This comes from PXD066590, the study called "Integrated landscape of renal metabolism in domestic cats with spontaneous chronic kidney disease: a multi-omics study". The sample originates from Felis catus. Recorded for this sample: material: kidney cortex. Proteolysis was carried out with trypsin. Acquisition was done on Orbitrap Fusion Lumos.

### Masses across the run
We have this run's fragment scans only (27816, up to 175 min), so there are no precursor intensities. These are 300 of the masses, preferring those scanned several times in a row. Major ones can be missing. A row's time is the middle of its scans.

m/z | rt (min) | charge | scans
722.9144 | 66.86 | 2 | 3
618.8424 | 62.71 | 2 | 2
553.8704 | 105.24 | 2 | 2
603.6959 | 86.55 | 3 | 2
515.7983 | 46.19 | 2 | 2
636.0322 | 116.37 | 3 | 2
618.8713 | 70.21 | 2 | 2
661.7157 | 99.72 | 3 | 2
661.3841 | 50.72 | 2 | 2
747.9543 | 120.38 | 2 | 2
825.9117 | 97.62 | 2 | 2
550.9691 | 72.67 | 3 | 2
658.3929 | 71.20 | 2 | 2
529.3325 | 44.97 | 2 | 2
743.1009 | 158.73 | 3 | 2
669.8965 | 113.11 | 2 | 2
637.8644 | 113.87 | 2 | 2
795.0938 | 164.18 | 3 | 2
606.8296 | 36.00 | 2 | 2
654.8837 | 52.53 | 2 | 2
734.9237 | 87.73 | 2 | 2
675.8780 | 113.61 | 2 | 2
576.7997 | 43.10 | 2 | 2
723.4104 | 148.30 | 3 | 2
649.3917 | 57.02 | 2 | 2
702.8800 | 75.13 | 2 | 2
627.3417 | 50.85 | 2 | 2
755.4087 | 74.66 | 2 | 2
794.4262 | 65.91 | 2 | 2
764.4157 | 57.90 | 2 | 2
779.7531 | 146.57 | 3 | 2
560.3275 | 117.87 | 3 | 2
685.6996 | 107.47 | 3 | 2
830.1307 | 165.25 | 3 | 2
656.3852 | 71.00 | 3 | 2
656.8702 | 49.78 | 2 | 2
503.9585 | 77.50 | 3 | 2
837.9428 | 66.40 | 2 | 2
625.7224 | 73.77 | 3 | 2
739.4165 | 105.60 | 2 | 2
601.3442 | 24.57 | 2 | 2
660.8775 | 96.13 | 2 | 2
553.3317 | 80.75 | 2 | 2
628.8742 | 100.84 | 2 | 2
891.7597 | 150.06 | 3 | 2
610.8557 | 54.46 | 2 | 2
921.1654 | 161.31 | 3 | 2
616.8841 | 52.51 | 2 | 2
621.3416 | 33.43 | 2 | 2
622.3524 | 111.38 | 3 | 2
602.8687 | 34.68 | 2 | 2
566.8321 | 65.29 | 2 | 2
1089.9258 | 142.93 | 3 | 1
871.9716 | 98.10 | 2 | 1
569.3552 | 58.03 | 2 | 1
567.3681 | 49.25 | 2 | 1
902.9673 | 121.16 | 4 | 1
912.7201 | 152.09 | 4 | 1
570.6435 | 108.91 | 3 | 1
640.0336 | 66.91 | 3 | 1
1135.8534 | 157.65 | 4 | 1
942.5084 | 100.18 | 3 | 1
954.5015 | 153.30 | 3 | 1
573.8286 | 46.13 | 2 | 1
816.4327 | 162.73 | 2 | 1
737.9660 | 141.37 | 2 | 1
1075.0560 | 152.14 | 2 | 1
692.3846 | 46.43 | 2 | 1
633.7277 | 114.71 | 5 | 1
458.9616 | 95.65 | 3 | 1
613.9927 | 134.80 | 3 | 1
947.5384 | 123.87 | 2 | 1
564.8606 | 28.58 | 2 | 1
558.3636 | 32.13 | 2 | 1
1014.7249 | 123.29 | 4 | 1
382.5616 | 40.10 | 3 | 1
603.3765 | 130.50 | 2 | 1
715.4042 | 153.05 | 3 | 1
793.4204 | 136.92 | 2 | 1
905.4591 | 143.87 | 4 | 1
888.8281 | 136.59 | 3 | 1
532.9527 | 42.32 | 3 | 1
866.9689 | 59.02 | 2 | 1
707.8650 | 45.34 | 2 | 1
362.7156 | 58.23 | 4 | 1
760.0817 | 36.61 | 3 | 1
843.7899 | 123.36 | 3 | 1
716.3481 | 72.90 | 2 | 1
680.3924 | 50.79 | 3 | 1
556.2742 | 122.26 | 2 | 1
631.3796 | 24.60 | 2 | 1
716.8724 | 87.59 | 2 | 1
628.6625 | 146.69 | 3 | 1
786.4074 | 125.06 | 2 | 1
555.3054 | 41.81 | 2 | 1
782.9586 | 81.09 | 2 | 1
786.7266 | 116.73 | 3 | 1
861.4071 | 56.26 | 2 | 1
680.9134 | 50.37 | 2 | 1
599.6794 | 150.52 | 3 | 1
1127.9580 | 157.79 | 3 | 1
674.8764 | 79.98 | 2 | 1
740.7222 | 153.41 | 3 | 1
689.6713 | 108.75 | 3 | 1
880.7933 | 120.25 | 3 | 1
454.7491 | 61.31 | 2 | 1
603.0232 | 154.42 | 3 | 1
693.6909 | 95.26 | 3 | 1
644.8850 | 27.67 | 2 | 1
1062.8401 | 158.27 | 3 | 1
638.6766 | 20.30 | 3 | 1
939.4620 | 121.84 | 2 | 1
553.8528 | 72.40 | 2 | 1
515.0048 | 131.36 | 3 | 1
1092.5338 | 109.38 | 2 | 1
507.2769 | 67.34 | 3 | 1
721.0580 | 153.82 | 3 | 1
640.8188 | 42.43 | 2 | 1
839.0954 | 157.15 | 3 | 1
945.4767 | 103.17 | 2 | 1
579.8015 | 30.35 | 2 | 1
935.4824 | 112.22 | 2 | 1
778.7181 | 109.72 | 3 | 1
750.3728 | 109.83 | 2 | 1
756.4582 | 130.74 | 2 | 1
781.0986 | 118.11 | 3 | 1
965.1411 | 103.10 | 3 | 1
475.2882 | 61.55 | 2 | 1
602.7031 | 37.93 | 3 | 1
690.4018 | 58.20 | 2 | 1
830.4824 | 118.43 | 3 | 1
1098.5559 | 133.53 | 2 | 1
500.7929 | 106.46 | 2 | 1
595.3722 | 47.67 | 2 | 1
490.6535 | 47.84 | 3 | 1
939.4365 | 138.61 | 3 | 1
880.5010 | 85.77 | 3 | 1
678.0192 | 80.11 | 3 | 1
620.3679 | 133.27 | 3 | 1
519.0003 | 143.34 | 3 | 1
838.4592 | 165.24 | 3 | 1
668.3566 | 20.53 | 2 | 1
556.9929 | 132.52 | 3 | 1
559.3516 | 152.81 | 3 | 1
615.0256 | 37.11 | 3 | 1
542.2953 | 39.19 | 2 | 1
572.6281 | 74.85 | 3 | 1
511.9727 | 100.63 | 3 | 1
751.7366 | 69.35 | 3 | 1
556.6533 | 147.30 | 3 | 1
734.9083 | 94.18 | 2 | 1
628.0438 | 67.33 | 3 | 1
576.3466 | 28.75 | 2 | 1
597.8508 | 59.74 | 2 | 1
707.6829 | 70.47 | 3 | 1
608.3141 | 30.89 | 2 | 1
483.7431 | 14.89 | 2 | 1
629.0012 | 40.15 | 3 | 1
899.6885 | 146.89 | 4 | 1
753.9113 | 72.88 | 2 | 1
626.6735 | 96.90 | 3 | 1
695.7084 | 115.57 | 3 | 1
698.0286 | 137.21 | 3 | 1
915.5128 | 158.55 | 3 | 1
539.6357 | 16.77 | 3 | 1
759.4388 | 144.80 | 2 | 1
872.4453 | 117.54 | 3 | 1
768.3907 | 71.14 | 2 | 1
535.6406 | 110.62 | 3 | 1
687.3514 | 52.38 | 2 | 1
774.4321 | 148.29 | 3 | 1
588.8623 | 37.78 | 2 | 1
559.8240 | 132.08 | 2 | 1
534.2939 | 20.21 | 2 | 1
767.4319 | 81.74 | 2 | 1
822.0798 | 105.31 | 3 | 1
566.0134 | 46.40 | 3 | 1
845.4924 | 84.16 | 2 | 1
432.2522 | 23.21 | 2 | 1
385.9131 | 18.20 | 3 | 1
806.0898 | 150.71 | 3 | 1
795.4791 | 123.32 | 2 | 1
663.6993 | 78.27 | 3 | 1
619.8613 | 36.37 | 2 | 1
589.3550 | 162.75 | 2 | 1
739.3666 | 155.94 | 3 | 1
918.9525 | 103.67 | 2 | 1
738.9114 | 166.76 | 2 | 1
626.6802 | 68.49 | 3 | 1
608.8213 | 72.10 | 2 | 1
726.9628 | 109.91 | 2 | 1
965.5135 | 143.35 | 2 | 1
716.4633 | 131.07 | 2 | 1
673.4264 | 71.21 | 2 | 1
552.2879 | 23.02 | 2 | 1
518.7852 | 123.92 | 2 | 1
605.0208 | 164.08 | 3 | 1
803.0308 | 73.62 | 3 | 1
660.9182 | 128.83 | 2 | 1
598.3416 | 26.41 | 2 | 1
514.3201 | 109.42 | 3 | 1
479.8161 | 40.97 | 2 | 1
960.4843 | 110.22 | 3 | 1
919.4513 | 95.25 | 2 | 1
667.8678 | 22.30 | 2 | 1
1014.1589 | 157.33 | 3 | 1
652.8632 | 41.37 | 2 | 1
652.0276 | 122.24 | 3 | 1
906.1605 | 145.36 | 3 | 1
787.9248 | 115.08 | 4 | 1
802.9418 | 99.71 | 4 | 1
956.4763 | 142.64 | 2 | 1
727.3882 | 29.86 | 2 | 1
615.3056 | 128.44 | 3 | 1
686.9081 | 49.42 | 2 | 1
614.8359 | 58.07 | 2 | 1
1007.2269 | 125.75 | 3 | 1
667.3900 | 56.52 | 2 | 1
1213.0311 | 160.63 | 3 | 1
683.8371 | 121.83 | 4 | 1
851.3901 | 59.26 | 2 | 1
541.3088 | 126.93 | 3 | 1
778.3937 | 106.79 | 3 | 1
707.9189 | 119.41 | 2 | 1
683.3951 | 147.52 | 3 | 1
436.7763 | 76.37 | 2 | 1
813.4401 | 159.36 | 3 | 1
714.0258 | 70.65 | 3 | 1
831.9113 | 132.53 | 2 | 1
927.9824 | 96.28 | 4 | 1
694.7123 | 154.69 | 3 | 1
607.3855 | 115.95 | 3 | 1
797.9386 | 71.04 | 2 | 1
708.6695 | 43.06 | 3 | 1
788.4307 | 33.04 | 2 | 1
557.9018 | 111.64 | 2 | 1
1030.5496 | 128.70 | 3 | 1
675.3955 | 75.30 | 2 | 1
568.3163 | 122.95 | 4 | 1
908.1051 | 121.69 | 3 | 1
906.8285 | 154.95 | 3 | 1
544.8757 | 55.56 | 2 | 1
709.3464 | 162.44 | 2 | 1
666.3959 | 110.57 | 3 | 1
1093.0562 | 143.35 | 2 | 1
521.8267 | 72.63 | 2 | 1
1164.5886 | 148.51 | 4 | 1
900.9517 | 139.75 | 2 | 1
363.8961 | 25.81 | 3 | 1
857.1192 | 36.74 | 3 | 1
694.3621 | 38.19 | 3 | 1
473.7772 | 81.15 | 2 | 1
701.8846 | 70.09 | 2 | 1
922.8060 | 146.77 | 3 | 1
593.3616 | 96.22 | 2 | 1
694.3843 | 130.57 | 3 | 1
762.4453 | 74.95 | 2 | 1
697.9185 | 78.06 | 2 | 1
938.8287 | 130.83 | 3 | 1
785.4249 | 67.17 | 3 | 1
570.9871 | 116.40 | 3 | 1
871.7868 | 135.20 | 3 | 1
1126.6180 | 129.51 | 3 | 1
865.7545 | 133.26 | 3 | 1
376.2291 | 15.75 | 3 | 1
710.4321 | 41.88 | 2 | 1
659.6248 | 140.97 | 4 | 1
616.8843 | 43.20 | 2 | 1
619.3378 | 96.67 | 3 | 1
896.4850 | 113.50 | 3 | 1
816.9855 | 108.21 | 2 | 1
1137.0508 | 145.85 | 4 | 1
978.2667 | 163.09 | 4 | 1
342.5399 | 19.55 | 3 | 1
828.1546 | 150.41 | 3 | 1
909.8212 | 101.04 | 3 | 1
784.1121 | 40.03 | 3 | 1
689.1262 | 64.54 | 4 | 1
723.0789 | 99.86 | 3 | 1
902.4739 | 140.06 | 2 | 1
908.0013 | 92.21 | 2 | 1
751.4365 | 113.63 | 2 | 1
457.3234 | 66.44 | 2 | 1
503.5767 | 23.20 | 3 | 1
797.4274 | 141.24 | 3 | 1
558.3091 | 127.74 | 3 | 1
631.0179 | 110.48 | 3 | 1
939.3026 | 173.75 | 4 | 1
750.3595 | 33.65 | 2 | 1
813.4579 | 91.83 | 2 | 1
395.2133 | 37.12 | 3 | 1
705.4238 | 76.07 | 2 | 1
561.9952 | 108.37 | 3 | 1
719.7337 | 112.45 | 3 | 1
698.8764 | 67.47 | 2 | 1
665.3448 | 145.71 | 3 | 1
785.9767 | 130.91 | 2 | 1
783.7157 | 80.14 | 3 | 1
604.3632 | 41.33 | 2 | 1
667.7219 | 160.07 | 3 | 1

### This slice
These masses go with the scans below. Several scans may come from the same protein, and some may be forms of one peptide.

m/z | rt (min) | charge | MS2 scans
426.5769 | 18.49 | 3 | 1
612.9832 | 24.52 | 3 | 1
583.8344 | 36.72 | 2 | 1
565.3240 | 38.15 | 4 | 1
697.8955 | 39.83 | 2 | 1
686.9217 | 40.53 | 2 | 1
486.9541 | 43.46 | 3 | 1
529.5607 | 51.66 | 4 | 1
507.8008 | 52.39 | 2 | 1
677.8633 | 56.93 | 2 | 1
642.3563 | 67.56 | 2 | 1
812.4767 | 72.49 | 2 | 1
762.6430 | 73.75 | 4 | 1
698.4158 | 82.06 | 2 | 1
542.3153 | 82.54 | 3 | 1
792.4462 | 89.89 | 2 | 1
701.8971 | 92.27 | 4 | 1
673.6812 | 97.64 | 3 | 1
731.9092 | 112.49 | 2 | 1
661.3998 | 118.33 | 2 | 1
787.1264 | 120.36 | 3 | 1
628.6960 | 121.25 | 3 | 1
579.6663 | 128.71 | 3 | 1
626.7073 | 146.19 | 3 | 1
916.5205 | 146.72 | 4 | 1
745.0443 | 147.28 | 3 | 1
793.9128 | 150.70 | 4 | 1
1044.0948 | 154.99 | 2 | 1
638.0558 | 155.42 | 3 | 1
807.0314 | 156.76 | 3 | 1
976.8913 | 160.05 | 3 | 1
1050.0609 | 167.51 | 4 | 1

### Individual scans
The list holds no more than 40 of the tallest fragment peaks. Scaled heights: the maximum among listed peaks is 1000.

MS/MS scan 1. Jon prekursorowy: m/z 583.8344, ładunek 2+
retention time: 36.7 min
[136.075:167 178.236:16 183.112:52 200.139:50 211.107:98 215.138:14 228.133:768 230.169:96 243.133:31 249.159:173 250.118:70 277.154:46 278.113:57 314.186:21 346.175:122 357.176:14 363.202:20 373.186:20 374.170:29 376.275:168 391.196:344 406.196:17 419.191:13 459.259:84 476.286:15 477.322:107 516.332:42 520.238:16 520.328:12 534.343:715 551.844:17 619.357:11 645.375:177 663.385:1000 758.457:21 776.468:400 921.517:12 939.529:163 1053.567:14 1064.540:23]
Call: LNYIEGTK[TMT6plex] (very strong)
Protein: Cytosolic non-specific dipeptidase (CNDP2, A0ABI7X4T6)
Fragment annotation: {"136.075": "immonium Y", "200.139": "a2", "211.107": "b2-NH3", "215.138": "int. IE-CO", "228.133": "b2", "230.169": "intact tag", "243.133": "int. IE", "249.159": "int. YI-CO", "250.118": "int. NY-CO", "277.154": "int. YI", "278.113": "int. NY", "363.202": "a3", "373.186": "b3-H2O", "374.170": "b3-NH3", "376.275": "y1", "391.196": "b3", "406.196": "int. YIE", "477.322": "y2", "516.332": "y3-H2O", "520.238": "int. NYIE", "534.343": "y3", "645.375": "y4-H2O", "663.385": "y4", "758.457": "y5-H2O", "776.468": "y5", "921.517": "y6-H2O", "939.529": "y6", "1053.567": "y7"}

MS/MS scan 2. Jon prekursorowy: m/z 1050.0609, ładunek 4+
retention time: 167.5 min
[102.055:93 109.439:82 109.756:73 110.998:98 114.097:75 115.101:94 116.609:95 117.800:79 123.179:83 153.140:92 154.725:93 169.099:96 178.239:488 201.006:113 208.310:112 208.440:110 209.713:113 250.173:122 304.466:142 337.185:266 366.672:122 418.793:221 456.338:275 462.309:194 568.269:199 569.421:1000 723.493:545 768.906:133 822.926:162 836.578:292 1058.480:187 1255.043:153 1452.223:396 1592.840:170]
Call: [TMT6plex]-ILIPGISEAVAPVTEEELALYDK[TMT6plex]IDFDLDEYTR as its M+1 isotope (weak)
Protein: Cytosolic non-specific dipeptidase (CNDP2, A0ABI7X4T6), if the peptide is right
Fragment annotation: {"102.055": "immonium E", "169.099": "int. AP", "456.338": "b2", "568.269": "y4", "569.421": "b3", "723.493": "b5", "836.578": "b6", "1058.480": "y8", "1452.223": "y22^2"}

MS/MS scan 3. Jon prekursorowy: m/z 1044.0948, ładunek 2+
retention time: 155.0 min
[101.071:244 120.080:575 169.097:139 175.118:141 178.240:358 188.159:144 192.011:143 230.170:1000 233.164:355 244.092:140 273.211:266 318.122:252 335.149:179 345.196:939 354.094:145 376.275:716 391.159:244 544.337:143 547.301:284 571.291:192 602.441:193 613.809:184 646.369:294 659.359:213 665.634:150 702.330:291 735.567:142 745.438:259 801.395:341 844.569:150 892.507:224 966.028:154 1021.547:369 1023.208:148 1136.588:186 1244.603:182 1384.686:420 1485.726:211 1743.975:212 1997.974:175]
Call: [TMT6plex]-DPEMVQNTVLELIK[TMT6plex] (very strong)
Protein: 2,4-dienoyl-CoA reductase 1 (NADK, A0ABI7YMC4)
Fragment annotation: {"101.071": "immonium Q", "230.170": "intact tag", "345.196": "b1", "376.275": "y1", "571.291": "b3", "602.441": "y3", "702.330": "b4", "801.395": "b5", "844.569": "y5", "1485.726": "b11"}

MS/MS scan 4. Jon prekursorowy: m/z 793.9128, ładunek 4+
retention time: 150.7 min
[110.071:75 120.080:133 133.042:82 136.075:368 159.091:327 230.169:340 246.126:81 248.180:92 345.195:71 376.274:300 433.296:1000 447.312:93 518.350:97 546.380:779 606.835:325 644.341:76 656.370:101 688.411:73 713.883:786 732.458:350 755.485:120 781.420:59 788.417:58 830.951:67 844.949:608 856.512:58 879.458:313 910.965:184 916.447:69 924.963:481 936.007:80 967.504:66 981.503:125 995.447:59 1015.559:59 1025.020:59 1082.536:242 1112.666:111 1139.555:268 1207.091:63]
Call: [TMT6plex]-DTFFK[TMT6plex]DVDYVC[Carbamidomethyl]ISDNYWLGK[TMT6plex] (very strong)
Protein: Cytosolic non-specific dipeptidase (CNDP2, A0ABI7X4T6)
Fragment annotation: {"120.080": "immonium F", "133.042": "immonium C(cam)", "136.075": "immonium Y", "159.091": "immonium W", "230.169": "intact tag", "345.195": "b1", "376.274": "y1", "433.296": "y2", "546.380": "y3", "606.835": "b6^2", "656.370": "b7^2", "713.883": "b8^2", "732.458": "y4", "844.949": "b10^2", "916.447": "b11-NH3^2", "924.963": "b11^2", "981.503": "b12^2", "1025.020": "b13^2", "1082.536": "b14^2", "1139.555": "b15^2"}

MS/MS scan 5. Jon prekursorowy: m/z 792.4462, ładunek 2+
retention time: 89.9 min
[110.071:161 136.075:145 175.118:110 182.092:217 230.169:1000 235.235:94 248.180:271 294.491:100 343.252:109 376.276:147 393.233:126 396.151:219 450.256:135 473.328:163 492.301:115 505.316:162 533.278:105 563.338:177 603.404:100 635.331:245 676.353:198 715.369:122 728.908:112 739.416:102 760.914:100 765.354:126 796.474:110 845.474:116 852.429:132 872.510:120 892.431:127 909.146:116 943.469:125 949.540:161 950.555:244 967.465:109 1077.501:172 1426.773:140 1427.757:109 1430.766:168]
Call: [TMT6plex]-YGGQPLFSEK[TMT6plex] (very strong)
Protein: Uncharacterized protein (HNRNPUL2, A0ABI7YLJ9)
Fragment annotation: {"136.075": "immonium Y", "230.169": "intact tag", "376.276": "y1", "393.233": "b1", "450.256": "b2", "505.316": "y2", "635.331": "b4", "715.369": "b5-NH3", "739.416": "y4", "845.474": "b6", "949.540": "y6"}

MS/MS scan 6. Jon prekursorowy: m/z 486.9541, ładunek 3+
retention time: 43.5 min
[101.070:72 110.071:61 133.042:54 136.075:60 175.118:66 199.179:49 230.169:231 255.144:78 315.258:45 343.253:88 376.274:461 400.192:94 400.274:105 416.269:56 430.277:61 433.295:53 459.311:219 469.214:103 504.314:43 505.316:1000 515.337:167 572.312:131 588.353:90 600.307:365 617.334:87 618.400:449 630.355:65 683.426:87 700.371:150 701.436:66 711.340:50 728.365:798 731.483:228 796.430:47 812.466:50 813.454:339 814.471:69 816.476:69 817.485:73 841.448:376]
Call: RQDSLQLIEK[TMT6plex] (very strong)
Protein: Complement C3 (C3, A0ABI8ASN1)
Fragment annotation: {"101.070": "immonium Q", "230.169": "intact tag", "376.274": "y1", "400.192": "b3", "430.277": "y5^2", "469.214": "b4-H2O", "505.316": "y2", "572.312": "a5", "600.307": "b5", "618.400": "y3", "700.371": "a6", "711.340": "b6-NH3", "728.365": "b6", "731.483": "y4", "813.454": "a7", "841.448": "b7"}

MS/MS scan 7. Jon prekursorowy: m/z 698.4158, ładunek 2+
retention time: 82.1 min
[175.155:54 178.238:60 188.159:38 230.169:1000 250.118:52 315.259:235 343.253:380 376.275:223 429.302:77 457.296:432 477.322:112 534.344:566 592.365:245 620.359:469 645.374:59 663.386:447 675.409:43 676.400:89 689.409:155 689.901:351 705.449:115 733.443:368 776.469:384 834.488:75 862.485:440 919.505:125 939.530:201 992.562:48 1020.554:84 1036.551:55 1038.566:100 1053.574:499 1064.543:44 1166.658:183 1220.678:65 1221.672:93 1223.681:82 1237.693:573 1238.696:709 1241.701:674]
Relative to scan 1, the neutral mass is about 229.16 Da heavier. Recurring here: that scan's y1, y2, y3, y4, y5, y6 and y7. Shifted by that mass: scan 1's b2 to 457.296, b3 to 620.359.
Call: [TMT6plex]-LNYIEGTK[TMT6plex] (very strong)
Protein: Cytosolic non-specific dipeptidase (CNDP2, A0ABI7X4T6)
Fragment annotation: {"230.169": "intact tag", "315.259": "a1", "343.253": "b1", "376.275": "y1", "429.302": "a2", "457.296": "b2", "477.322": "y2", "534.344": "y3", "592.365": "a3", "620.359": "b3", "645.374": "y4-H2O", "663.386": "y4", "689.409": "p-H2O^2", "689.901": "p-NH3^2", "705.449": "a4", "733.443": "b4", "776.469": "y5", "834.488": "a5", "862.485": "b5", "919.505": "b6", "939.530": "y6", "992.562": "a7", "1020.554": "b7", "1036.551": "y7-NH3", "1053.574": "y7"}

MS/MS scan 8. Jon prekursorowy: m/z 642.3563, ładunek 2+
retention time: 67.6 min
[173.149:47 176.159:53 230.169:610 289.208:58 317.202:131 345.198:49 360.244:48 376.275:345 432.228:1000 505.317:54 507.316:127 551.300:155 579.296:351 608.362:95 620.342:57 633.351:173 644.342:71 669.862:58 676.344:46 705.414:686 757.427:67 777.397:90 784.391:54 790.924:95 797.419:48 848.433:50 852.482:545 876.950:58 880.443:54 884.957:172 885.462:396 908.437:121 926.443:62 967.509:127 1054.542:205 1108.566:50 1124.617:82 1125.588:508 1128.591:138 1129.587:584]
Call: [TMT6plex]-SDFPTMK[TMT6plex] (very strong)
Protein: Lactoylglutathione lyase (GLO1, A0ABI7ZTD3)
Fragment annotation: {"230.169": "intact tag", "289.208": "a1", "317.202": "b1", "376.275": "y1", "432.228": "b2", "507.316": "y2", "551.300": "a3", "579.296": "b3", "608.362": "y3", "633.351": "p-H2O^2", "676.344": "b4", "705.414": "y4", "777.397": "b5", "852.482": "y5", "880.443": "a6", "908.437": "b6", "967.509": "y6"}

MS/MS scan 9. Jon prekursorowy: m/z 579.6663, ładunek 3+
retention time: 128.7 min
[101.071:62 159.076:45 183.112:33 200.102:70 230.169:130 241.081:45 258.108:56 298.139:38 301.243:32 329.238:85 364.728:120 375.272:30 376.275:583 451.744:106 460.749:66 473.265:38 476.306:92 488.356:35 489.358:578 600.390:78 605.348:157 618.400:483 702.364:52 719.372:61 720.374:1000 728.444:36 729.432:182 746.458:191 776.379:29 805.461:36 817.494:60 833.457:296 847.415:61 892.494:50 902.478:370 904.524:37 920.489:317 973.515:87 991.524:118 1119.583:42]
Call: [TMT6plex]-VFEDLSAQELK[TMT6plex] (very strong)
Protein: Amine oxidase (AOC1, A0ABI7XRB1)
Fragment annotation: {"101.071": "immonium Q", "159.076": "int. SA", "200.102": "int. AQ", "230.169": "intact tag", "258.108": "int. QE", "301.243": "a1", "329.238": "b1", "364.728": "y4-H2O^2", "376.275": "y1", "476.306": "b2", "489.358": "y2", "600.390": "y3-H2O", "605.348": "b3", "618.400": "y3", "702.364": "b4-H2O", "720.374": "b4", "728.444": "y4-H2O", "729.432": "y4-NH3", "746.458": "y4", "805.461": "a5", "817.494": "y5", "833.457": "b5", "892.494": "a6", "902.478": "b6-H2O", "904.524": "y6", "920.489": "b6", "973.515": "b7-H2O", "991.524": "b7", "1119.583": "b8"}

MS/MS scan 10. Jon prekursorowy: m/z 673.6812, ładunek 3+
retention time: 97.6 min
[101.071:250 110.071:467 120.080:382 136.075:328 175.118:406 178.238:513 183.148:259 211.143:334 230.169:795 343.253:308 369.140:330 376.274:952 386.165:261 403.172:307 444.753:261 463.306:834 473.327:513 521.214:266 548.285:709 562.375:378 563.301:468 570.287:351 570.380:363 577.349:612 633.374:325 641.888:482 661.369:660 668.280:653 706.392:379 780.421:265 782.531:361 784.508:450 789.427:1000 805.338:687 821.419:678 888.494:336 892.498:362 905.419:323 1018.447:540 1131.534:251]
Call: [TMT6plex]-SSSGLQVLNVHFGC[Carbamidomethyl]ER (very strong)
Protein: Amine oxidase (AOC1, A0ABI7XRB1)
Fragment annotation: {"101.071": "immonium Q", "110.071": "immonium H", "120.080": "immonium F", "175.118": "y1", "230.169": "intact tag", "403.172": "y6^2", "521.214": "y4", "548.285": "b4", "633.374": "a5", "661.369": "b5", "668.280": "y5", "789.427": "b6", "805.338": "y6", "888.494": "b7", "1018.447": "y8", "1131.534": "y9"}

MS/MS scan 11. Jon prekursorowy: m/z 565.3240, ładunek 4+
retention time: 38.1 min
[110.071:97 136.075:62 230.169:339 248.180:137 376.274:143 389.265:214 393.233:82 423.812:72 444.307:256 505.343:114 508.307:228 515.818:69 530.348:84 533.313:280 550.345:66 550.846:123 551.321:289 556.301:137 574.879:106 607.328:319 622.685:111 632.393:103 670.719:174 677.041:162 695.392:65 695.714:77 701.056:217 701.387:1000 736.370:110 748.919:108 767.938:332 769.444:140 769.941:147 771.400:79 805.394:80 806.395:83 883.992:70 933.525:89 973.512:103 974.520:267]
Call: [TMT6plex]-YVDENQDRYIK[TMT6plex]K[TMT6plex] (very strong)
Protein: Cytosolic non-specific dipeptidase (CNDP2, A0ABI7X4T6)
Fragment annotation: {"136.075": "immonium Y", "230.169": "intact tag", "376.274": "y1", "389.265": "y5^3", "393.233": "b1", "423.812": "y3^2", "505.343": "y4^2", "508.307": "y8^3", "551.321": "y9^3", "574.879": "y5-NH3^2", "607.328": "b3", "622.685": "y11^3", "632.393": "y6-NH3^2", "736.370": "b4", "883.992": "y10^2", "933.525": "y11^2"}

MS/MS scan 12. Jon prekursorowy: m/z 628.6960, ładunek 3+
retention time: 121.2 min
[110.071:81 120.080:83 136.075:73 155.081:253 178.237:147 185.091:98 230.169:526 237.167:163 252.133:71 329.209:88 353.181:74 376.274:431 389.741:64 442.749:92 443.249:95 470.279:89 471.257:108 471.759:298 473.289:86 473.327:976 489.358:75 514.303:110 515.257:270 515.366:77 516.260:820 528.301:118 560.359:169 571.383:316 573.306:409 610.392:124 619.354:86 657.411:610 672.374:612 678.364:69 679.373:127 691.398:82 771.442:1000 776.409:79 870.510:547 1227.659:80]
Call: [TMT6plex]-EVDVVVLEDPSPK[TMT6plex] (very strong)
Protein: Amine oxidase (AOC1, A0ABI7XRB1)
Fragment annotation: {"185.091": "int. PS", "230.169": "intact tag", "237.167": "y2^2", "329.209": "y4^2", "376.274": "y1", "473.327": "y2", "560.359": "y3", "573.306": "b3", "657.411": "y4", "672.374": "b4", "771.442": "b5", "870.510": "b6", "1227.659": "b9"}

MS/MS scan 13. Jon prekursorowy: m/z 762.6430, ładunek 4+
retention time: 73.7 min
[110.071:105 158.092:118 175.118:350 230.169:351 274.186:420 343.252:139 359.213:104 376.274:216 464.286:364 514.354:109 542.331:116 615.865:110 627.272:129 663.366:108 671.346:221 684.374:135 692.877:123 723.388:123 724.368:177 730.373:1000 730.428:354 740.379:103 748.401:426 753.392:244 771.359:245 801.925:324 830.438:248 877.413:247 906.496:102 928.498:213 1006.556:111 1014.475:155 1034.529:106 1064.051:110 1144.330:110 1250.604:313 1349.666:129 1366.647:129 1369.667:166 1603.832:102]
Call: [TMT6plex]-QK[TMT6plex]PDGVFQEDGPVIHQEM[Oxidation]TGGFR as its M+1 isotope (strong)
Protein: Complement C3 (C3, A0ABI8ASN1)
Fragment annotation: {"110.071": "immonium H", "158.092": "y1-NH3", "175.118": "y1", "230.169": "intact tag", "464.286": "b4^2", "542.331": "b6^2", "615.865": "b7^2", "771.359": "y14-H2O^2", "801.925": "b10^2", "830.438": "b11^2", "877.413": "y8-CH4SO", "928.498": "b13^2", "1014.475": "y9-CH4SO", "1369.667": "y12-H2O"}

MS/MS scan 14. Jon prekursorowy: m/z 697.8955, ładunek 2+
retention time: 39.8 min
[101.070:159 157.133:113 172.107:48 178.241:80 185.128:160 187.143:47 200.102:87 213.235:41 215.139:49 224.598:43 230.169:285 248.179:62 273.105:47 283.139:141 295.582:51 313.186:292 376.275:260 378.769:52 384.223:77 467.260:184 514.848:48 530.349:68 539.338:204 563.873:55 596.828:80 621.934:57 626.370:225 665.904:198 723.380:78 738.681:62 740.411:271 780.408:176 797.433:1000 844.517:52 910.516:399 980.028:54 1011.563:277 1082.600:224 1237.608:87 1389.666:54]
Call: ALQATIGNSYK[TMT6plex] (very strong)
Protein: Lysosome-associated membrane glycoprotein 1 (LAMP1, A0ABI8A9Y9)
Fragment annotation: {"101.070": "immonium Q", "157.133": "a2", "172.107": "int. QA-CO", "185.128": "b2", "187.143": "int. TI-CO", "200.102": "int. QA", "215.139": "int. TI", "230.169": "intact tag", "313.186": "b3", "376.275": "y1", "384.223": "b4", "467.260": "b5-H2O", "539.338": "y2", "596.828": "y9-H2O^2", "626.370": "y3", "723.380": "y4-NH3", "740.411": "y4", "780.408": "y5-NH3", "797.433": "y5", "910.516": "y6", "1011.563": "y7", "1082.600": "y8"}

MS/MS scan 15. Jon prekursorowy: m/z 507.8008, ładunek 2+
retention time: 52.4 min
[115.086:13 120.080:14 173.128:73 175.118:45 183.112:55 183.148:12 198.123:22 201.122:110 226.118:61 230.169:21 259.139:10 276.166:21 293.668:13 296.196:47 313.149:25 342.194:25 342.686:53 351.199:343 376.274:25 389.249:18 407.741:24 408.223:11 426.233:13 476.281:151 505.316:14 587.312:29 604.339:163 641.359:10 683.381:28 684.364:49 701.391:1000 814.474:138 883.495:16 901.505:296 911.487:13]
Call: ISLPQSLTR (very strong)
Protein: Complement C3 (C3, A0ABI8ASN1)
Fragment annotation: {"173.128": "a2", "175.118": "y1", "183.112": "b2-H2O", "198.123": "int. PQ-CO", "201.122": "b2", "226.118": "int. PQ", "259.139": "y2-NH3", "276.166": "y2", "293.668": "y5-H2O^2", "296.196": "b3-H2O", "313.149": "int. PQS", "342.194": "y6-H2O^2", "342.686": "y6-NH3^2", "351.199": "y6^2", "389.249": "y3", "407.741": "y7^2", "426.233": "int. SLPQ", "476.281": "y4", "587.312": "y5-NH3", "604.339": "y5", "683.381": "y6-H2O", "684.364": "y6-NH3", "701.391": "y6", "814.474": "y7", "883.495": "y8-H2O", "901.505": "y8"}

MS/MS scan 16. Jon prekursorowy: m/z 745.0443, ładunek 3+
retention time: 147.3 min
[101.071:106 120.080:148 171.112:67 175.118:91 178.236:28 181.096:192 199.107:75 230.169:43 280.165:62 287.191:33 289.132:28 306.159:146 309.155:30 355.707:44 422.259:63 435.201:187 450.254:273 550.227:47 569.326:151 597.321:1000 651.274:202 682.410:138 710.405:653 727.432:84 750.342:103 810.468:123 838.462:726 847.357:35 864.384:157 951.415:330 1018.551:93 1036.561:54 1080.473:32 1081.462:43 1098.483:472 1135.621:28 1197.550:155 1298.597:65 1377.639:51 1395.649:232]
Call: [TMT6plex]-GYFIQPTVFSNVTDEMR (very strong)
Protein: Aldehyde dehydrogenase domain-containing protein (ALDH1A1, A0ABI7Y9T4)
Fragment annotation: {"101.071": "immonium Q", "120.080": "immonium F", "171.112": "int. PT-CO", "175.118": "y1", "181.096": "int. PT-H2O", "199.107": "int. PT", "230.169": "intact tag", "287.191": "b1", "289.132": "y2-NH3", "306.159": "y2", "422.259": "a2", "435.201": "y3", "450.254": "b2", "550.227": "y4", "569.326": "a3", "597.321": "b3", "651.274": "y5", "682.410": "a4", "710.405": "b4", "750.342": "y6", "810.468": "a5", "838.462": "b5", "847.357": "y7-NH3", "864.384": "y7", "951.415": "y8", "1018.551": "b7-H2O", "1036.561": "b7", "1080.473": "y9-H2O", "1081.462": "y9-NH3", "1098.483": "y9", "1135.621": "b8", "1197.550": "y10", "1298.597": "y11", "1377.639": "y12-H2O", "1395.649": "y12"}

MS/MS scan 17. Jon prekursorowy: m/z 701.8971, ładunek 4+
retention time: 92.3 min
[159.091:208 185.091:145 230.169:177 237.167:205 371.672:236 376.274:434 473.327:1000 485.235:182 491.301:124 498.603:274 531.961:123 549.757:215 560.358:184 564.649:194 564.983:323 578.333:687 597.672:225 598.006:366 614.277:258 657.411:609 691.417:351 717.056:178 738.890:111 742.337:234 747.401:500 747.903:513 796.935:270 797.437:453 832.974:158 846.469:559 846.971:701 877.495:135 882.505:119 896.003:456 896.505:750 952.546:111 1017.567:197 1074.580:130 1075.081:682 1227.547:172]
Relative to scan 12, this peptide measures about 920.49 Da heavier. Recurring here: that scan's y1, y2, y2^2, y3 and y4.
Call: [TMT6plex]-K[TMT6plex]YEDREVDVVVLEDPSPK[TMT6plex] (very strong)
Protein: Amine oxidase (AOC1, A0ABI7XRB1)
Fragment annotation: {"185.091": "int. PS", "230.169": "intact tag", "237.167": "y2^2", "376.274": "y1", "473.327": "y2", "498.603": "b8^3", "560.358": "y3", "564.649": "b10^3", "564.983": "b10^3 M+1", "597.672": "b11^3", "598.006": "b11^3 M+1", "657.411": "y4", "738.890": "b8-NH3^2", "747.401": "b8^2", "747.903": "b8^2 M+1", "796.935": "b9^2", "797.437": "b9^2 M+1", "846.469": "b10^2", "846.971": "b10^2 M+1", "896.003": "b11^2", "896.505": "b11^2 M+1", "952.546": "b12^2", "1074.580": "b14^2"}
Probable second peptide in the scan: [TMT6plex]-MHEDINEEWISDK[TMT6plex] [z=3] - y2 491.301, y3 578.333, y4 691.417, b4 742.337, y5 877.495, b8 1227.547

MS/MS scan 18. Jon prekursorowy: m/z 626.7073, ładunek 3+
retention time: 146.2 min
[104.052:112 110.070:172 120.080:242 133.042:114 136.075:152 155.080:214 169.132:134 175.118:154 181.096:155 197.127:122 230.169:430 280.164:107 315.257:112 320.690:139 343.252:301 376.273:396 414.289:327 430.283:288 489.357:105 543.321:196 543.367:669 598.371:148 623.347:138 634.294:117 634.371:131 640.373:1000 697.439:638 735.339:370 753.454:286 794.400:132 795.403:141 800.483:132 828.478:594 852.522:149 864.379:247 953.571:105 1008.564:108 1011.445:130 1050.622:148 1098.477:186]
Call: [TMT6plex]-TVIPGMPTVIPPGLTR (very strong)
Protein: Splicing factor 1 (SF1, A0ABI8AQL0)
Fragment annotation: {"104.052": "immonium M", "155.080": "int. PG", "175.118": "y1", "230.169": "intact tag", "320.690": "y6^2", "430.283": "b2", "543.321": "y5", "543.367": "b3", "623.347": "y6-NH3", "640.373": "y6", "697.439": "b5", "753.454": "y7", "800.483": "a6", "828.478": "b6", "852.522": "y8", "953.571": "y9", "1008.564": "b8-H2O", "1050.622": "y10"}

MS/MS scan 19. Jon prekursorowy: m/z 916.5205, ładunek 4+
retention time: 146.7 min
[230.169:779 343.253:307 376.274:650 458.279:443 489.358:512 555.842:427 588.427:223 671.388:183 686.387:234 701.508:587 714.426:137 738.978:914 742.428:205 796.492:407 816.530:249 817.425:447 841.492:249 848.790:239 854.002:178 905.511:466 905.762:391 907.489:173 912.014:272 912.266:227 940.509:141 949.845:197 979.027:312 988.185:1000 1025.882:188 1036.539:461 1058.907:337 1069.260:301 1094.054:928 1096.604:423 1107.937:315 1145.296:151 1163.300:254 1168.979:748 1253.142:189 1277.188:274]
Call: [TMT6plex]-IDGNLVIRPYTPVSSDDDK[TMT6plex]GFVDLVIK[TMT6plex] (very strong)
Protein: NADH-cytochrome b5 reductase (CYB5R3, A0A1W7GKK0)
Fragment annotation: {"230.169": "intact tag", "343.253": "b1", "376.274": "y1", "458.279": "b2", "489.358": "y2", "555.842": "b8^2", "588.427": "y3", "701.508": "y4", "714.426": "a5", "738.978": "y9^2", "742.428": "b5", "796.492": "y10^2", "816.530": "y5", "841.492": "b6", "848.790": "b19^3", "854.002": "y11^2", "912.014": "p-H2O^4", "912.266": "p-NH3^4", "949.845": "b22^3", "979.027": "b16^2", "988.185": "b23^3", "1025.882": "b24^3", "1036.539": "b17^2", "1058.907": "b25^3", "1069.260": "y25^3", "1094.054": "b18^2", "1096.604": "y16^2", "1277.188": "y19^2"}

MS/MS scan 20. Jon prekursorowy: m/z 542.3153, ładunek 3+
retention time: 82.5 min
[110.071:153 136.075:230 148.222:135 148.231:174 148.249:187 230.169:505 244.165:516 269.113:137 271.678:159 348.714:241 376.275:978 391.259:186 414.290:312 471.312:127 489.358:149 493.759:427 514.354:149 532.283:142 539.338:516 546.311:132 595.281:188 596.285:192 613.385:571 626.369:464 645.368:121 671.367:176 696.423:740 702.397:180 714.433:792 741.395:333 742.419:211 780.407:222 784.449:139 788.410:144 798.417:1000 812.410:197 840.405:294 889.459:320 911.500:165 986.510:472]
Compared with scan 14, the neutral mass is about 230.15 Da heavier. Recurring here: scan 14's y1, y2 and y3.
Call: [TMT6plex]-ALQATIGN[Deamidated]SYK[TMT6plex] (very strong)
Protein: Lysosome-associated membrane glycoprotein 1 (LAMP1, A0ABI8A9Y9)
Fragment annotation: {"136.075": "immonium Y", "230.169": "intact tag", "376.275": "y1", "414.290": "b2", "514.354": "a3", "539.338": "y2", "613.385": "b4", "626.369": "y3", "696.423": "b5-H2O", "714.433": "b5", "741.395": "y4", "780.407": "y5-H2O", "798.417": "y5", "911.500": "y6"}

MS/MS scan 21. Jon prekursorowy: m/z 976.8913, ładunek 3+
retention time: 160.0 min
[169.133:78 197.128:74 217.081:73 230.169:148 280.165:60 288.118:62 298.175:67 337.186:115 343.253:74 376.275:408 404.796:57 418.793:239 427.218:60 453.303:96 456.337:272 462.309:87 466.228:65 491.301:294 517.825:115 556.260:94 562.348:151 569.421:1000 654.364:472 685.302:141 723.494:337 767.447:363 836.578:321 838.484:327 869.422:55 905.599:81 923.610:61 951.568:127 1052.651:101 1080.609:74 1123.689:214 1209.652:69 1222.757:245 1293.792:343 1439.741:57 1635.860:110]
Call: [TMT6plex]-ILIPGISEAVAPVTEEELALYDK[TMT6plex] (very strong)
Protein: Cytosolic non-specific dipeptidase (CNDP2, A0ABI7X4T6)
Fragment annotation: {"169.133": "int. PV-CO", "197.128": "int. PV", "217.081": "int. SE", "230.169": "intact tag", "280.165": "int. PVT-H2O", "288.118": "int. SEA", "298.175": "int. PVT", "343.253": "b1", "376.275": "y1", "427.218": "int. PVTE", "456.337": "b2", "491.301": "y2", "556.260": "int. PVTEE", "569.421": "b3", "654.364": "y3", "685.302": "int. PVTEEE", "723.494": "b5", "767.447": "y4", "836.578": "b6", "838.484": "y5", "905.599": "b7-H2O", "923.610": "b7", "951.568": "y6", "1052.651": "b8", "1080.609": "y7", "1123.689": "b9", "1209.652": "y8", "1222.757": "b10", "1293.792": "b11", "1439.741": "y10", "1635.860": "y12"}

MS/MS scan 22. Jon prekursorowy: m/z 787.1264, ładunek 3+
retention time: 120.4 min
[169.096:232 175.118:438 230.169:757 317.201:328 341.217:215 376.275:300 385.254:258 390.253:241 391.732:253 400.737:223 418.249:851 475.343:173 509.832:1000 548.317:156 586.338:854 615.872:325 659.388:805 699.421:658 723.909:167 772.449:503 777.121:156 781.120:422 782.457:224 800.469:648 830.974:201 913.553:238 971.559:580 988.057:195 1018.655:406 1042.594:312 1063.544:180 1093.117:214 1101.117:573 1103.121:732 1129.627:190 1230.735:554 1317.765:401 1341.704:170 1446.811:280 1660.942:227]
Call: [TMT6plex]-STPAITLESPDIK[TMT6plex]YPLR (very strong)
Protein: NADH-cytochrome b5 reductase (CYB5R3, A0A1W7GKK0)
Fragment annotation: {"169.096": "int. PA", "175.118": "y1", "230.169": "intact tag", "317.201": "b1", "385.254": "y3", "390.253": "a2", "418.249": "b2", "509.832": "y6^2", "548.317": "y4", "586.338": "b4", "615.872": "y8^2", "659.388": "y9^2", "699.421": "b5", "723.909": "y10^2", "781.120": "p-H2O^3", "782.457": "b6-H2O", "800.469": "b6", "830.974": "y12^2", "913.553": "b7", "971.559": "y15^2", "988.057": "b14^2", "1018.655": "y6", "1042.594": "b8", "1093.117": "b16^2", "1129.627": "b9", "1230.735": "y8", "1317.765": "y9", "1341.704": "b11", "1446.811": "y10", "1660.942": "y12"}

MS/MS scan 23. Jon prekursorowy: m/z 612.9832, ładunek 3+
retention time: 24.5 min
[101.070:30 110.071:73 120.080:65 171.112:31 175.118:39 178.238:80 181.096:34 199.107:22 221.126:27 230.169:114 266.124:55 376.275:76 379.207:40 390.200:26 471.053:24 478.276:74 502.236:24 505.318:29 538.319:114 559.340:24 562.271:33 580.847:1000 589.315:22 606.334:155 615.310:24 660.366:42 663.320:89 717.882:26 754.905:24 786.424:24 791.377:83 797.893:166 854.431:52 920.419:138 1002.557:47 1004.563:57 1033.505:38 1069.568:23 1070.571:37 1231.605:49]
Call: HQLVQPTLEQTSYHR (very strong)
Protein: Amine oxidase (AOC1, A0ABI7XRB1)
Fragment annotation: {"101.070": "immonium Q", "110.071": "immonium H", "175.118": "y1", "266.124": "b2", "379.207": "b3", "478.276": "b4", "562.271": "y4", "606.334": "b5", "663.320": "y5", "791.377": "y6", "920.419": "y7", "1033.505": "y8", "1231.605": "y10"}

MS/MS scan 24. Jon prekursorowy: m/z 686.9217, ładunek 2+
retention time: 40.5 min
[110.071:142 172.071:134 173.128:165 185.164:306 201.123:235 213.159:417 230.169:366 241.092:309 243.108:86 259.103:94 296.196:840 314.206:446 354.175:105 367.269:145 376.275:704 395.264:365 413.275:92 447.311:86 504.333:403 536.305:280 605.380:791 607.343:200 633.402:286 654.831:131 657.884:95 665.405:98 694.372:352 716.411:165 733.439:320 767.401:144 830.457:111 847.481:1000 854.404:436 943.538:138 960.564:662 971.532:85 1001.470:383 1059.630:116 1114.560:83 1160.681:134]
Call: VLTVINQTQK[TMT6plex] (very strong)
Protein: Large ribosomal subunit protein uL29 (RPL35, A0ABI7Z7H5)
Fragment annotation: {"173.128": "int. TV-CO", "185.164": "a2", "201.123": "int. TV", "213.159": "b2", "230.169": "intact tag", "243.108": "int. NQ", "296.196": "b3-H2O", "314.206": "b3", "376.275": "y1", "395.264": "b4-H2O", "413.275": "b4", "504.333": "y2", "605.380": "y3", "716.411": "y4-NH3", "733.439": "y4", "830.457": "y5-NH3", "847.481": "y5", "943.538": "y6-NH3", "960.564": "y6", "1059.630": "y7", "1160.681": "y8"}

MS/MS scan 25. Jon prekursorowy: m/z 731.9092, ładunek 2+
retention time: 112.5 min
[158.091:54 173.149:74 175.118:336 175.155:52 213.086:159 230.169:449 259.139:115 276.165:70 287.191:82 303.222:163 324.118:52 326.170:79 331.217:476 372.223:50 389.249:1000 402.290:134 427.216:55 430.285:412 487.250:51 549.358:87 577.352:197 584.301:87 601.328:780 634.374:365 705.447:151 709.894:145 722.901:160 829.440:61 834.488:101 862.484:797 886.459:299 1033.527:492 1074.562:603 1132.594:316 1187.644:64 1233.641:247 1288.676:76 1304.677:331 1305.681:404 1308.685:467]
Call: [TMT6plex]-TVFGVEPDLTR (very strong)
Protein: Cytosolic non-specific dipeptidase (CNDP2, A0ABI7X4T6)
Fragment annotation: {"158.091": "y1-NH3", "175.118": "y1", "213.086": "int. PD", "230.169": "intact tag", "259.139": "y2-NH3", "276.165": "y2", "303.222": "a1", "326.170": "int. VEP", "331.217": "b1", "372.223": "y3-NH3", "389.249": "y3", "402.290": "a2", "427.216": "int. PDLT", "430.285": "b2", "487.250": "y4-NH3", "549.358": "a3", "577.352": "b3", "584.301": "y5-NH3", "601.328": "y5", "634.374": "b4", "722.901": "p-H2O^2", "829.440": "y7", "834.488": "a6", "862.484": "b6", "886.459": "y8", "1033.527": "y9", "1074.562": "b8", "1132.594": "y10", "1187.644": "b9"}

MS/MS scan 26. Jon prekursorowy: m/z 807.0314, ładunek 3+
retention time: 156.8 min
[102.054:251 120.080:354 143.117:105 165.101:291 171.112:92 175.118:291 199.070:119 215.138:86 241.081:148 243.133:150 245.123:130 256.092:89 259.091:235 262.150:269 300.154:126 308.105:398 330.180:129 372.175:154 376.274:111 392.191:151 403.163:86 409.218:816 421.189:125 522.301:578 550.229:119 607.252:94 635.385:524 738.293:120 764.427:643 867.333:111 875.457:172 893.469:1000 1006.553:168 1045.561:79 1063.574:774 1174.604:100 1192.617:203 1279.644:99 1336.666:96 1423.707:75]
Call: FC[Carbamidomethyl]LEGMEESGSEGLEELIFSR (very strong)
Protein: Cytosolic non-specific dipeptidase (CNDP2, A0ABI7X4T6)
Fragment annotation: {"102.054": "immonium E", "120.080": "immonium F", "143.117": "int. GL-CO", "171.112": "int. GL", "175.118": "y1", "215.138": "int. LE-CO", "241.081": "int. EE-H2O", "243.133": "int. LE", "245.123": "y2-NH3", "259.091": "int. EE", "262.150": "y2", "300.154": "int. LEG", "308.105": "b2", "372.175": "int. LEE", "392.191": "y3-NH3", "403.163": "int. C[Carbamidomethyl]LE", "409.218": "y3", "421.189": "b3", "522.301": "y4", "550.229": "b4", "607.252": "b5", "635.385": "y5", "738.293": "b6", "764.427": "y6", "867.333": "b7", "875.457": "y7-H2O", "893.469": "y7", "1006.553": "y8", "1045.561": "y9-H2O", "1063.574": "y9", "1174.604": "y10-H2O", "1192.617": "y10", "1279.644": "y11", "1336.666": "y12", "1423.707": "y13"}

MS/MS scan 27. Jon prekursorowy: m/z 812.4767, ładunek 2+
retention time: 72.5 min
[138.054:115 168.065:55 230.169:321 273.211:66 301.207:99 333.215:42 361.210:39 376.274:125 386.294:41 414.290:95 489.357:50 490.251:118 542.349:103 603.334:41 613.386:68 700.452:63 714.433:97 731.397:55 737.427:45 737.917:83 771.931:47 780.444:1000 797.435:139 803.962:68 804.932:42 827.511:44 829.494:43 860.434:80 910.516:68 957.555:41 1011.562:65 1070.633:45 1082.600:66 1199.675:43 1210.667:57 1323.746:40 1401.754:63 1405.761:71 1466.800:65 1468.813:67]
Compared with scan 14, the neutral mass is about 229.16 Da heavier. The peaks in common include that scan's y1, y5, y6, y7 and y8. Shifted by that mass: that scan's b2 to 414.290, b3 to 542.349, b4 to 613.386.
Call: [TMT6plex]-ALQATIGNSYK[TMT6plex] (very strong)
Protein: Lysosome-associated membrane glycoprotein 1 (LAMP1, A0ABI8A9Y9)
Fragment annotation: {"230.169": "intact tag", "273.211": "a1", "301.207": "b1", "376.274": "y1", "386.294": "a2", "414.290": "b2", "542.349": "b3", "613.386": "b4", "714.433": "b5", "797.435": "y5", "803.962": "p-NH3^2", "827.511": "b6", "910.516": "y6", "1011.562": "y7", "1082.600": "y8", "1210.667": "y9", "1323.746": "y10"}

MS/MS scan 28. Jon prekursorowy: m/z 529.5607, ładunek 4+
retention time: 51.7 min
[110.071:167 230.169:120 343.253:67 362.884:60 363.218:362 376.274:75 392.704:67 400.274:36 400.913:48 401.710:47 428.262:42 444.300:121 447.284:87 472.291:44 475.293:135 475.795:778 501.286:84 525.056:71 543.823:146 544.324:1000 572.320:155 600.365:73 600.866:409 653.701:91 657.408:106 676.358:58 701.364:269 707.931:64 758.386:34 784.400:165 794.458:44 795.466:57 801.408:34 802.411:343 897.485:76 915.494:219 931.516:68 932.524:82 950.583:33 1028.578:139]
Call: [TMT6plex]-DVGAETLLHGC[Carbamidomethyl]K[TMT6plex]K[TMT6plex] (very strong)
Protein: Cytosolic non-specific dipeptidase (CNDP2, A0ABI7X4T6)
Fragment annotation: {"110.071": "immonium H", "230.169": "intact tag", "363.218": "y5^3", "376.274": "y1", "400.913": "y6^3", "447.284": "y3^2", "472.291": "y8^3", "475.795": "y4^2", "501.286": "b3", "525.056": "p-H2O^4", "544.324": "y5^2", "572.320": "b4", "600.866": "y6^2", "657.408": "y7^2", "701.364": "b5", "707.931": "y8^2", "784.400": "b6-H2O", "802.411": "b6", "897.485": "b7-H2O", "915.494": "b7", "950.583": "y4", "1028.578": "b8"}

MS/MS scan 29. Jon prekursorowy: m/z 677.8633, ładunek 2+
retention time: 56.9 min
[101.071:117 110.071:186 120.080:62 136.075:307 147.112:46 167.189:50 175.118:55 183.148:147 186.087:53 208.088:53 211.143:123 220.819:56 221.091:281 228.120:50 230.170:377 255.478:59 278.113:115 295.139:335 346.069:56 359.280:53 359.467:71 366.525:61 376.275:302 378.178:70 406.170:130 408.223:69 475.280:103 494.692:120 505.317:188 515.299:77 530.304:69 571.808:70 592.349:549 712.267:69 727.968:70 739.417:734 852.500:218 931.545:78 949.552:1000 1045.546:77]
Compared with scan 5, the neutral mass is about 229.17 Da lighter. Recurring here: scan 5's y1, y2, y4 and y6. Moved by the same mass: scan 5's b2 to 221.091, b4 to 406.170.
Call: YGGQPLFSEK[TMT6plex] (very strong)
Protein: Uncharacterized protein (HNRNPUL2, A0ABI7YLJ9)
Fragment annotation: {"101.071": "immonium Q", "120.080": "immonium F", "136.075": "immonium Y", "183.148": "int. PL-CO", "186.087": "int. GQ", "211.143": "int. PL", "221.091": "b2", "230.170": "intact tag", "278.113": "b3", "376.275": "y1", "378.178": "a4", "406.170": "b4", "475.280": "y6^2", "505.317": "y2", "530.304": "y7-H2O^2", "592.349": "y3", "739.417": "y4", "852.500": "y5", "931.545": "y6-H2O", "949.552": "y6"}

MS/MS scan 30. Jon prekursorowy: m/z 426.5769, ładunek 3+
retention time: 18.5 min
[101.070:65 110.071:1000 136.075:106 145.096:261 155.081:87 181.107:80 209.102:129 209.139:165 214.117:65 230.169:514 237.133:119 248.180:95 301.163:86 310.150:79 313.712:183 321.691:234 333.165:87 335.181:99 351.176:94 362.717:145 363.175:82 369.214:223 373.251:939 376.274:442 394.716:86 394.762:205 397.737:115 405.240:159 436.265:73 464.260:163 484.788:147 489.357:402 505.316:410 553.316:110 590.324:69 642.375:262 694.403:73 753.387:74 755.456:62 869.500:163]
Call: TAHVNIHK[TMT6plex]E (very strong)
Protein: S100A12 (E3UTY8)
Fragment annotation: {"110.071": "immonium H", "145.096": "a2", "155.081": "b2-H2O", "230.169": "intact tag", "310.150": "b3", "321.691": "y3^2", "351.176": "int. HVN", "369.214": "y7^3", "464.260": "int. HVNI", "484.788": "y6^2", "505.316": "y2", "553.316": "y7^2", "642.375": "y3", "755.456": "y4", "869.500": "y5"}

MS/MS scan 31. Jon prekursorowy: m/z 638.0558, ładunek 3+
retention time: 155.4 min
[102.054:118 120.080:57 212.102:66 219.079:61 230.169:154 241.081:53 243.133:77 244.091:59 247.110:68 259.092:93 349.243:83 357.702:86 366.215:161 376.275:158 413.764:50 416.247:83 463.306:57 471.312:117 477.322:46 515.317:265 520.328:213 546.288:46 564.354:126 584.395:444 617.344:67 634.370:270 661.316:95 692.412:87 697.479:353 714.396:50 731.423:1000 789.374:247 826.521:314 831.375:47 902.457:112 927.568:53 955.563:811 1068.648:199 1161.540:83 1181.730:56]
Call: [TMT6plex]-GIALLEELLPNGSK[TMT6plex] (very strong)
Protein: Fission, mitochondrial 1 (FIS1, A0ABI7W8W4)
Fragment annotation: {"102.054": "immonium E", "212.102": "int. PN", "230.169": "intact tag", "241.081": "int. EE-H2O", "243.133": "int. LE", "259.092": "int. EE", "357.702": "y5-NH3^2", "366.215": "y5^2", "376.275": "y1", "463.306": "y2", "471.312": "b3", "520.328": "y3", "584.395": "b4", "617.344": "y4-NH3", "634.370": "y4", "697.479": "b5", "714.396": "y5-NH3", "731.423": "y5", "826.521": "b6", "927.568": "a7", "955.563": "b7", "1068.648": "b8", "1181.730": "b9"}

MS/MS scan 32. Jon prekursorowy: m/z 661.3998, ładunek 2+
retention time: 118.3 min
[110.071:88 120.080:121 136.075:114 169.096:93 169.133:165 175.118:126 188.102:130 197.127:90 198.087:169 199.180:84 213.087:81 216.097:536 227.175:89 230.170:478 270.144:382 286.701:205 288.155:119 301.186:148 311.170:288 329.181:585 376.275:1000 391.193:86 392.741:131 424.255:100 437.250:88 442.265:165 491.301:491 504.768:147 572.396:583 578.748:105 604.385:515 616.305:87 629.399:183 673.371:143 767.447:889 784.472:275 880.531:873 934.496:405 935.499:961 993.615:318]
Call: NTLIIYLDK[TMT6plex] (very strong)
Protein: Complement C3 (C3, A0ABI8ASN1)
Fragment annotation: {"136.075": "immonium Y", "188.102": "a2", "198.087": "b2-H2O", "199.180": "int. LI-CO", "216.097": "b2", "227.175": "int. LI", "230.170": "intact tag", "301.186": "a3", "311.170": "b3-H2O", "329.181": "b3", "376.275": "y1", "424.255": "b4-H2O", "442.265": "b4", "491.301": "y2", "604.385": "y3", "767.447": "y4", "880.531": "y5", "993.615": "y6"}

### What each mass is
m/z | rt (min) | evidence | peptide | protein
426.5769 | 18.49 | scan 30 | TAHVNIHK[TMT6plex]E | S100A12 (E3UTY8)
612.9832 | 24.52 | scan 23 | HQLVQPTLEQTSYHR | AOC1
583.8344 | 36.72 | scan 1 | LNYIEGTK[TMT6plex] | CNDP2
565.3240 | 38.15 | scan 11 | [TMT6plex]-YVDENQDRYIK[TMT6plex]K[TMT6plex] | CNDP2
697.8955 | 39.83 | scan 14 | ALQATIGNSYK[TMT6plex] | LAMP1
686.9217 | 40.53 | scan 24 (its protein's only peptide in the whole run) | VLTVINQTQK[TMT6plex] | RPL35 (rests on one peptide)
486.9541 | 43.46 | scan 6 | RQDSLQLIEK[TMT6plex] | Complement C3 (A0ABI8ASN1)
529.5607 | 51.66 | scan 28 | [TMT6plex]-DVGAETLLHGC[Carbamidomethyl]K[TMT6plex]K[TMT6plex] | CNDP2
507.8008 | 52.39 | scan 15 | ISLPQSLTR | Complement C3 (A0ABI8ASN1)
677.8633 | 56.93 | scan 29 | YGGQPLFSEK[TMT6plex] | HNRNPUL2
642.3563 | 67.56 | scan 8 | [TMT6plex]-SDFPTMK[TMT6plex] | GLO1
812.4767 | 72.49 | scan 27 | [TMT6plex]-ALQATIGNSYK[TMT6plex] | LAMP1
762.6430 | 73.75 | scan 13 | [TMT6plex]-QK[TMT6plex]PDGVFQEDGPVIHQEM[Oxidation]TGGFR as its M+1 isotope | Complement C3 (A0ABI8ASN1)
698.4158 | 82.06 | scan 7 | [TMT6plex]-LNYIEGTK[TMT6plex] | CNDP2
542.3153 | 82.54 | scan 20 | [TMT6plex]-ALQATIGN[Deamidated]SYK[TMT6plex] | LAMP1
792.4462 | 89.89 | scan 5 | [TMT6plex]-YGGQPLFSEK[TMT6plex] | HNRNPUL2
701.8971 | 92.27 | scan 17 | [TMT6plex]-K[TMT6plex]YEDREVDVVVLEDPSPK[TMT6plex] | AOC1
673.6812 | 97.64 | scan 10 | [TMT6plex]-SSSGLQVLNVHFGC[Carbamidomethyl]ER | AOC1
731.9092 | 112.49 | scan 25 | [TMT6plex]-TVFGVEPDLTR | CNDP2
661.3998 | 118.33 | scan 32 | NTLIIYLDK[TMT6plex] | Complement C3 (A0ABI8ASN1)
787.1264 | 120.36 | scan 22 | [TMT6plex]-STPAITLESPDIK[TMT6plex]YPLR | CYB5R3
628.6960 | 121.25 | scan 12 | [TMT6plex]-EVDVVVLEDPSPK[TMT6plex] | AOC1
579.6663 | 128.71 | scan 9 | [TMT6plex]-VFEDLSAQELK[TMT6plex] | AOC1
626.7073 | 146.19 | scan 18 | [TMT6plex]-TVIPGMPTVIPPGLTR | SF1
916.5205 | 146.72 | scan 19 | [TMT6plex]-IDGNLVIRPYTPVSSDDDK[TMT6plex]GFVDLVIK[TMT6plex] | CYB5R3
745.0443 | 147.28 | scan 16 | [TMT6plex]-GYFIQPTVFSNVTDEMR | ALDH1A1
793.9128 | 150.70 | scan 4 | [TMT6plex]-DTFFK[TMT6plex]DVDYVC[Carbamidomethyl]ISDNYWLGK[TMT6plex] | CNDP2
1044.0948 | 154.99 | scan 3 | [TMT6plex]-DPEMVQNTVLELIK[TMT6plex] | NADK
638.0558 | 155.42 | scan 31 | [TMT6plex]-GIALLEELLPNGSK[TMT6plex] | FIS1
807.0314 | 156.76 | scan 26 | FC[Carbamidomethyl]LEGMEESGSEGLEELIFSR | CNDP2
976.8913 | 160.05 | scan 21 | [TMT6plex]-ILIPGISEAVAPVTEEELALYDK[TMT6plex] | CNDP2
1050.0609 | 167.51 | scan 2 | [TMT6plex]-ILIPGISEAVAPVTEEELALYDK[TMT6plex]IDFDLDEYTR as its M+1 isotope (uncertain) | CNDP2, if the peptide is right

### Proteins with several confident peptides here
- Scans 1, 4, 7, 11, 21, 25, 26 and 28: 7 peptides of Cytosolic non-specific dipeptidase (CNDP2, A0ABI7X4T6). These scans cover residues 10-21, 160-180, 182-201, 257-279, 290-302, 403-413 and 454-461 of its 475 residues. Scan 2 may belong here too.
- Scans 6, 13, 15 and 32: 4 peptides of Complement C3 (C3, A0ABI8ASN1). These scans cover residues 282-290, 1043-1052, 1113-1135 and 1520-1528 of its 1741 residues.
- Scans 9, 10, 12, 17 and 23: 5 peptides of Amine oxidase (AOC1, A0ABI7XRB1). These scans cover residues 37-47, 257-274, 335-350 and 552-566 of its 757 residues.
- Scans 19 and 22: 2 peptides of NADH-cytochrome b5 reductase (CYB5R3, A0A1W7GKK0). These scans cover residues 7-23 and 62-88 of its 278 residues.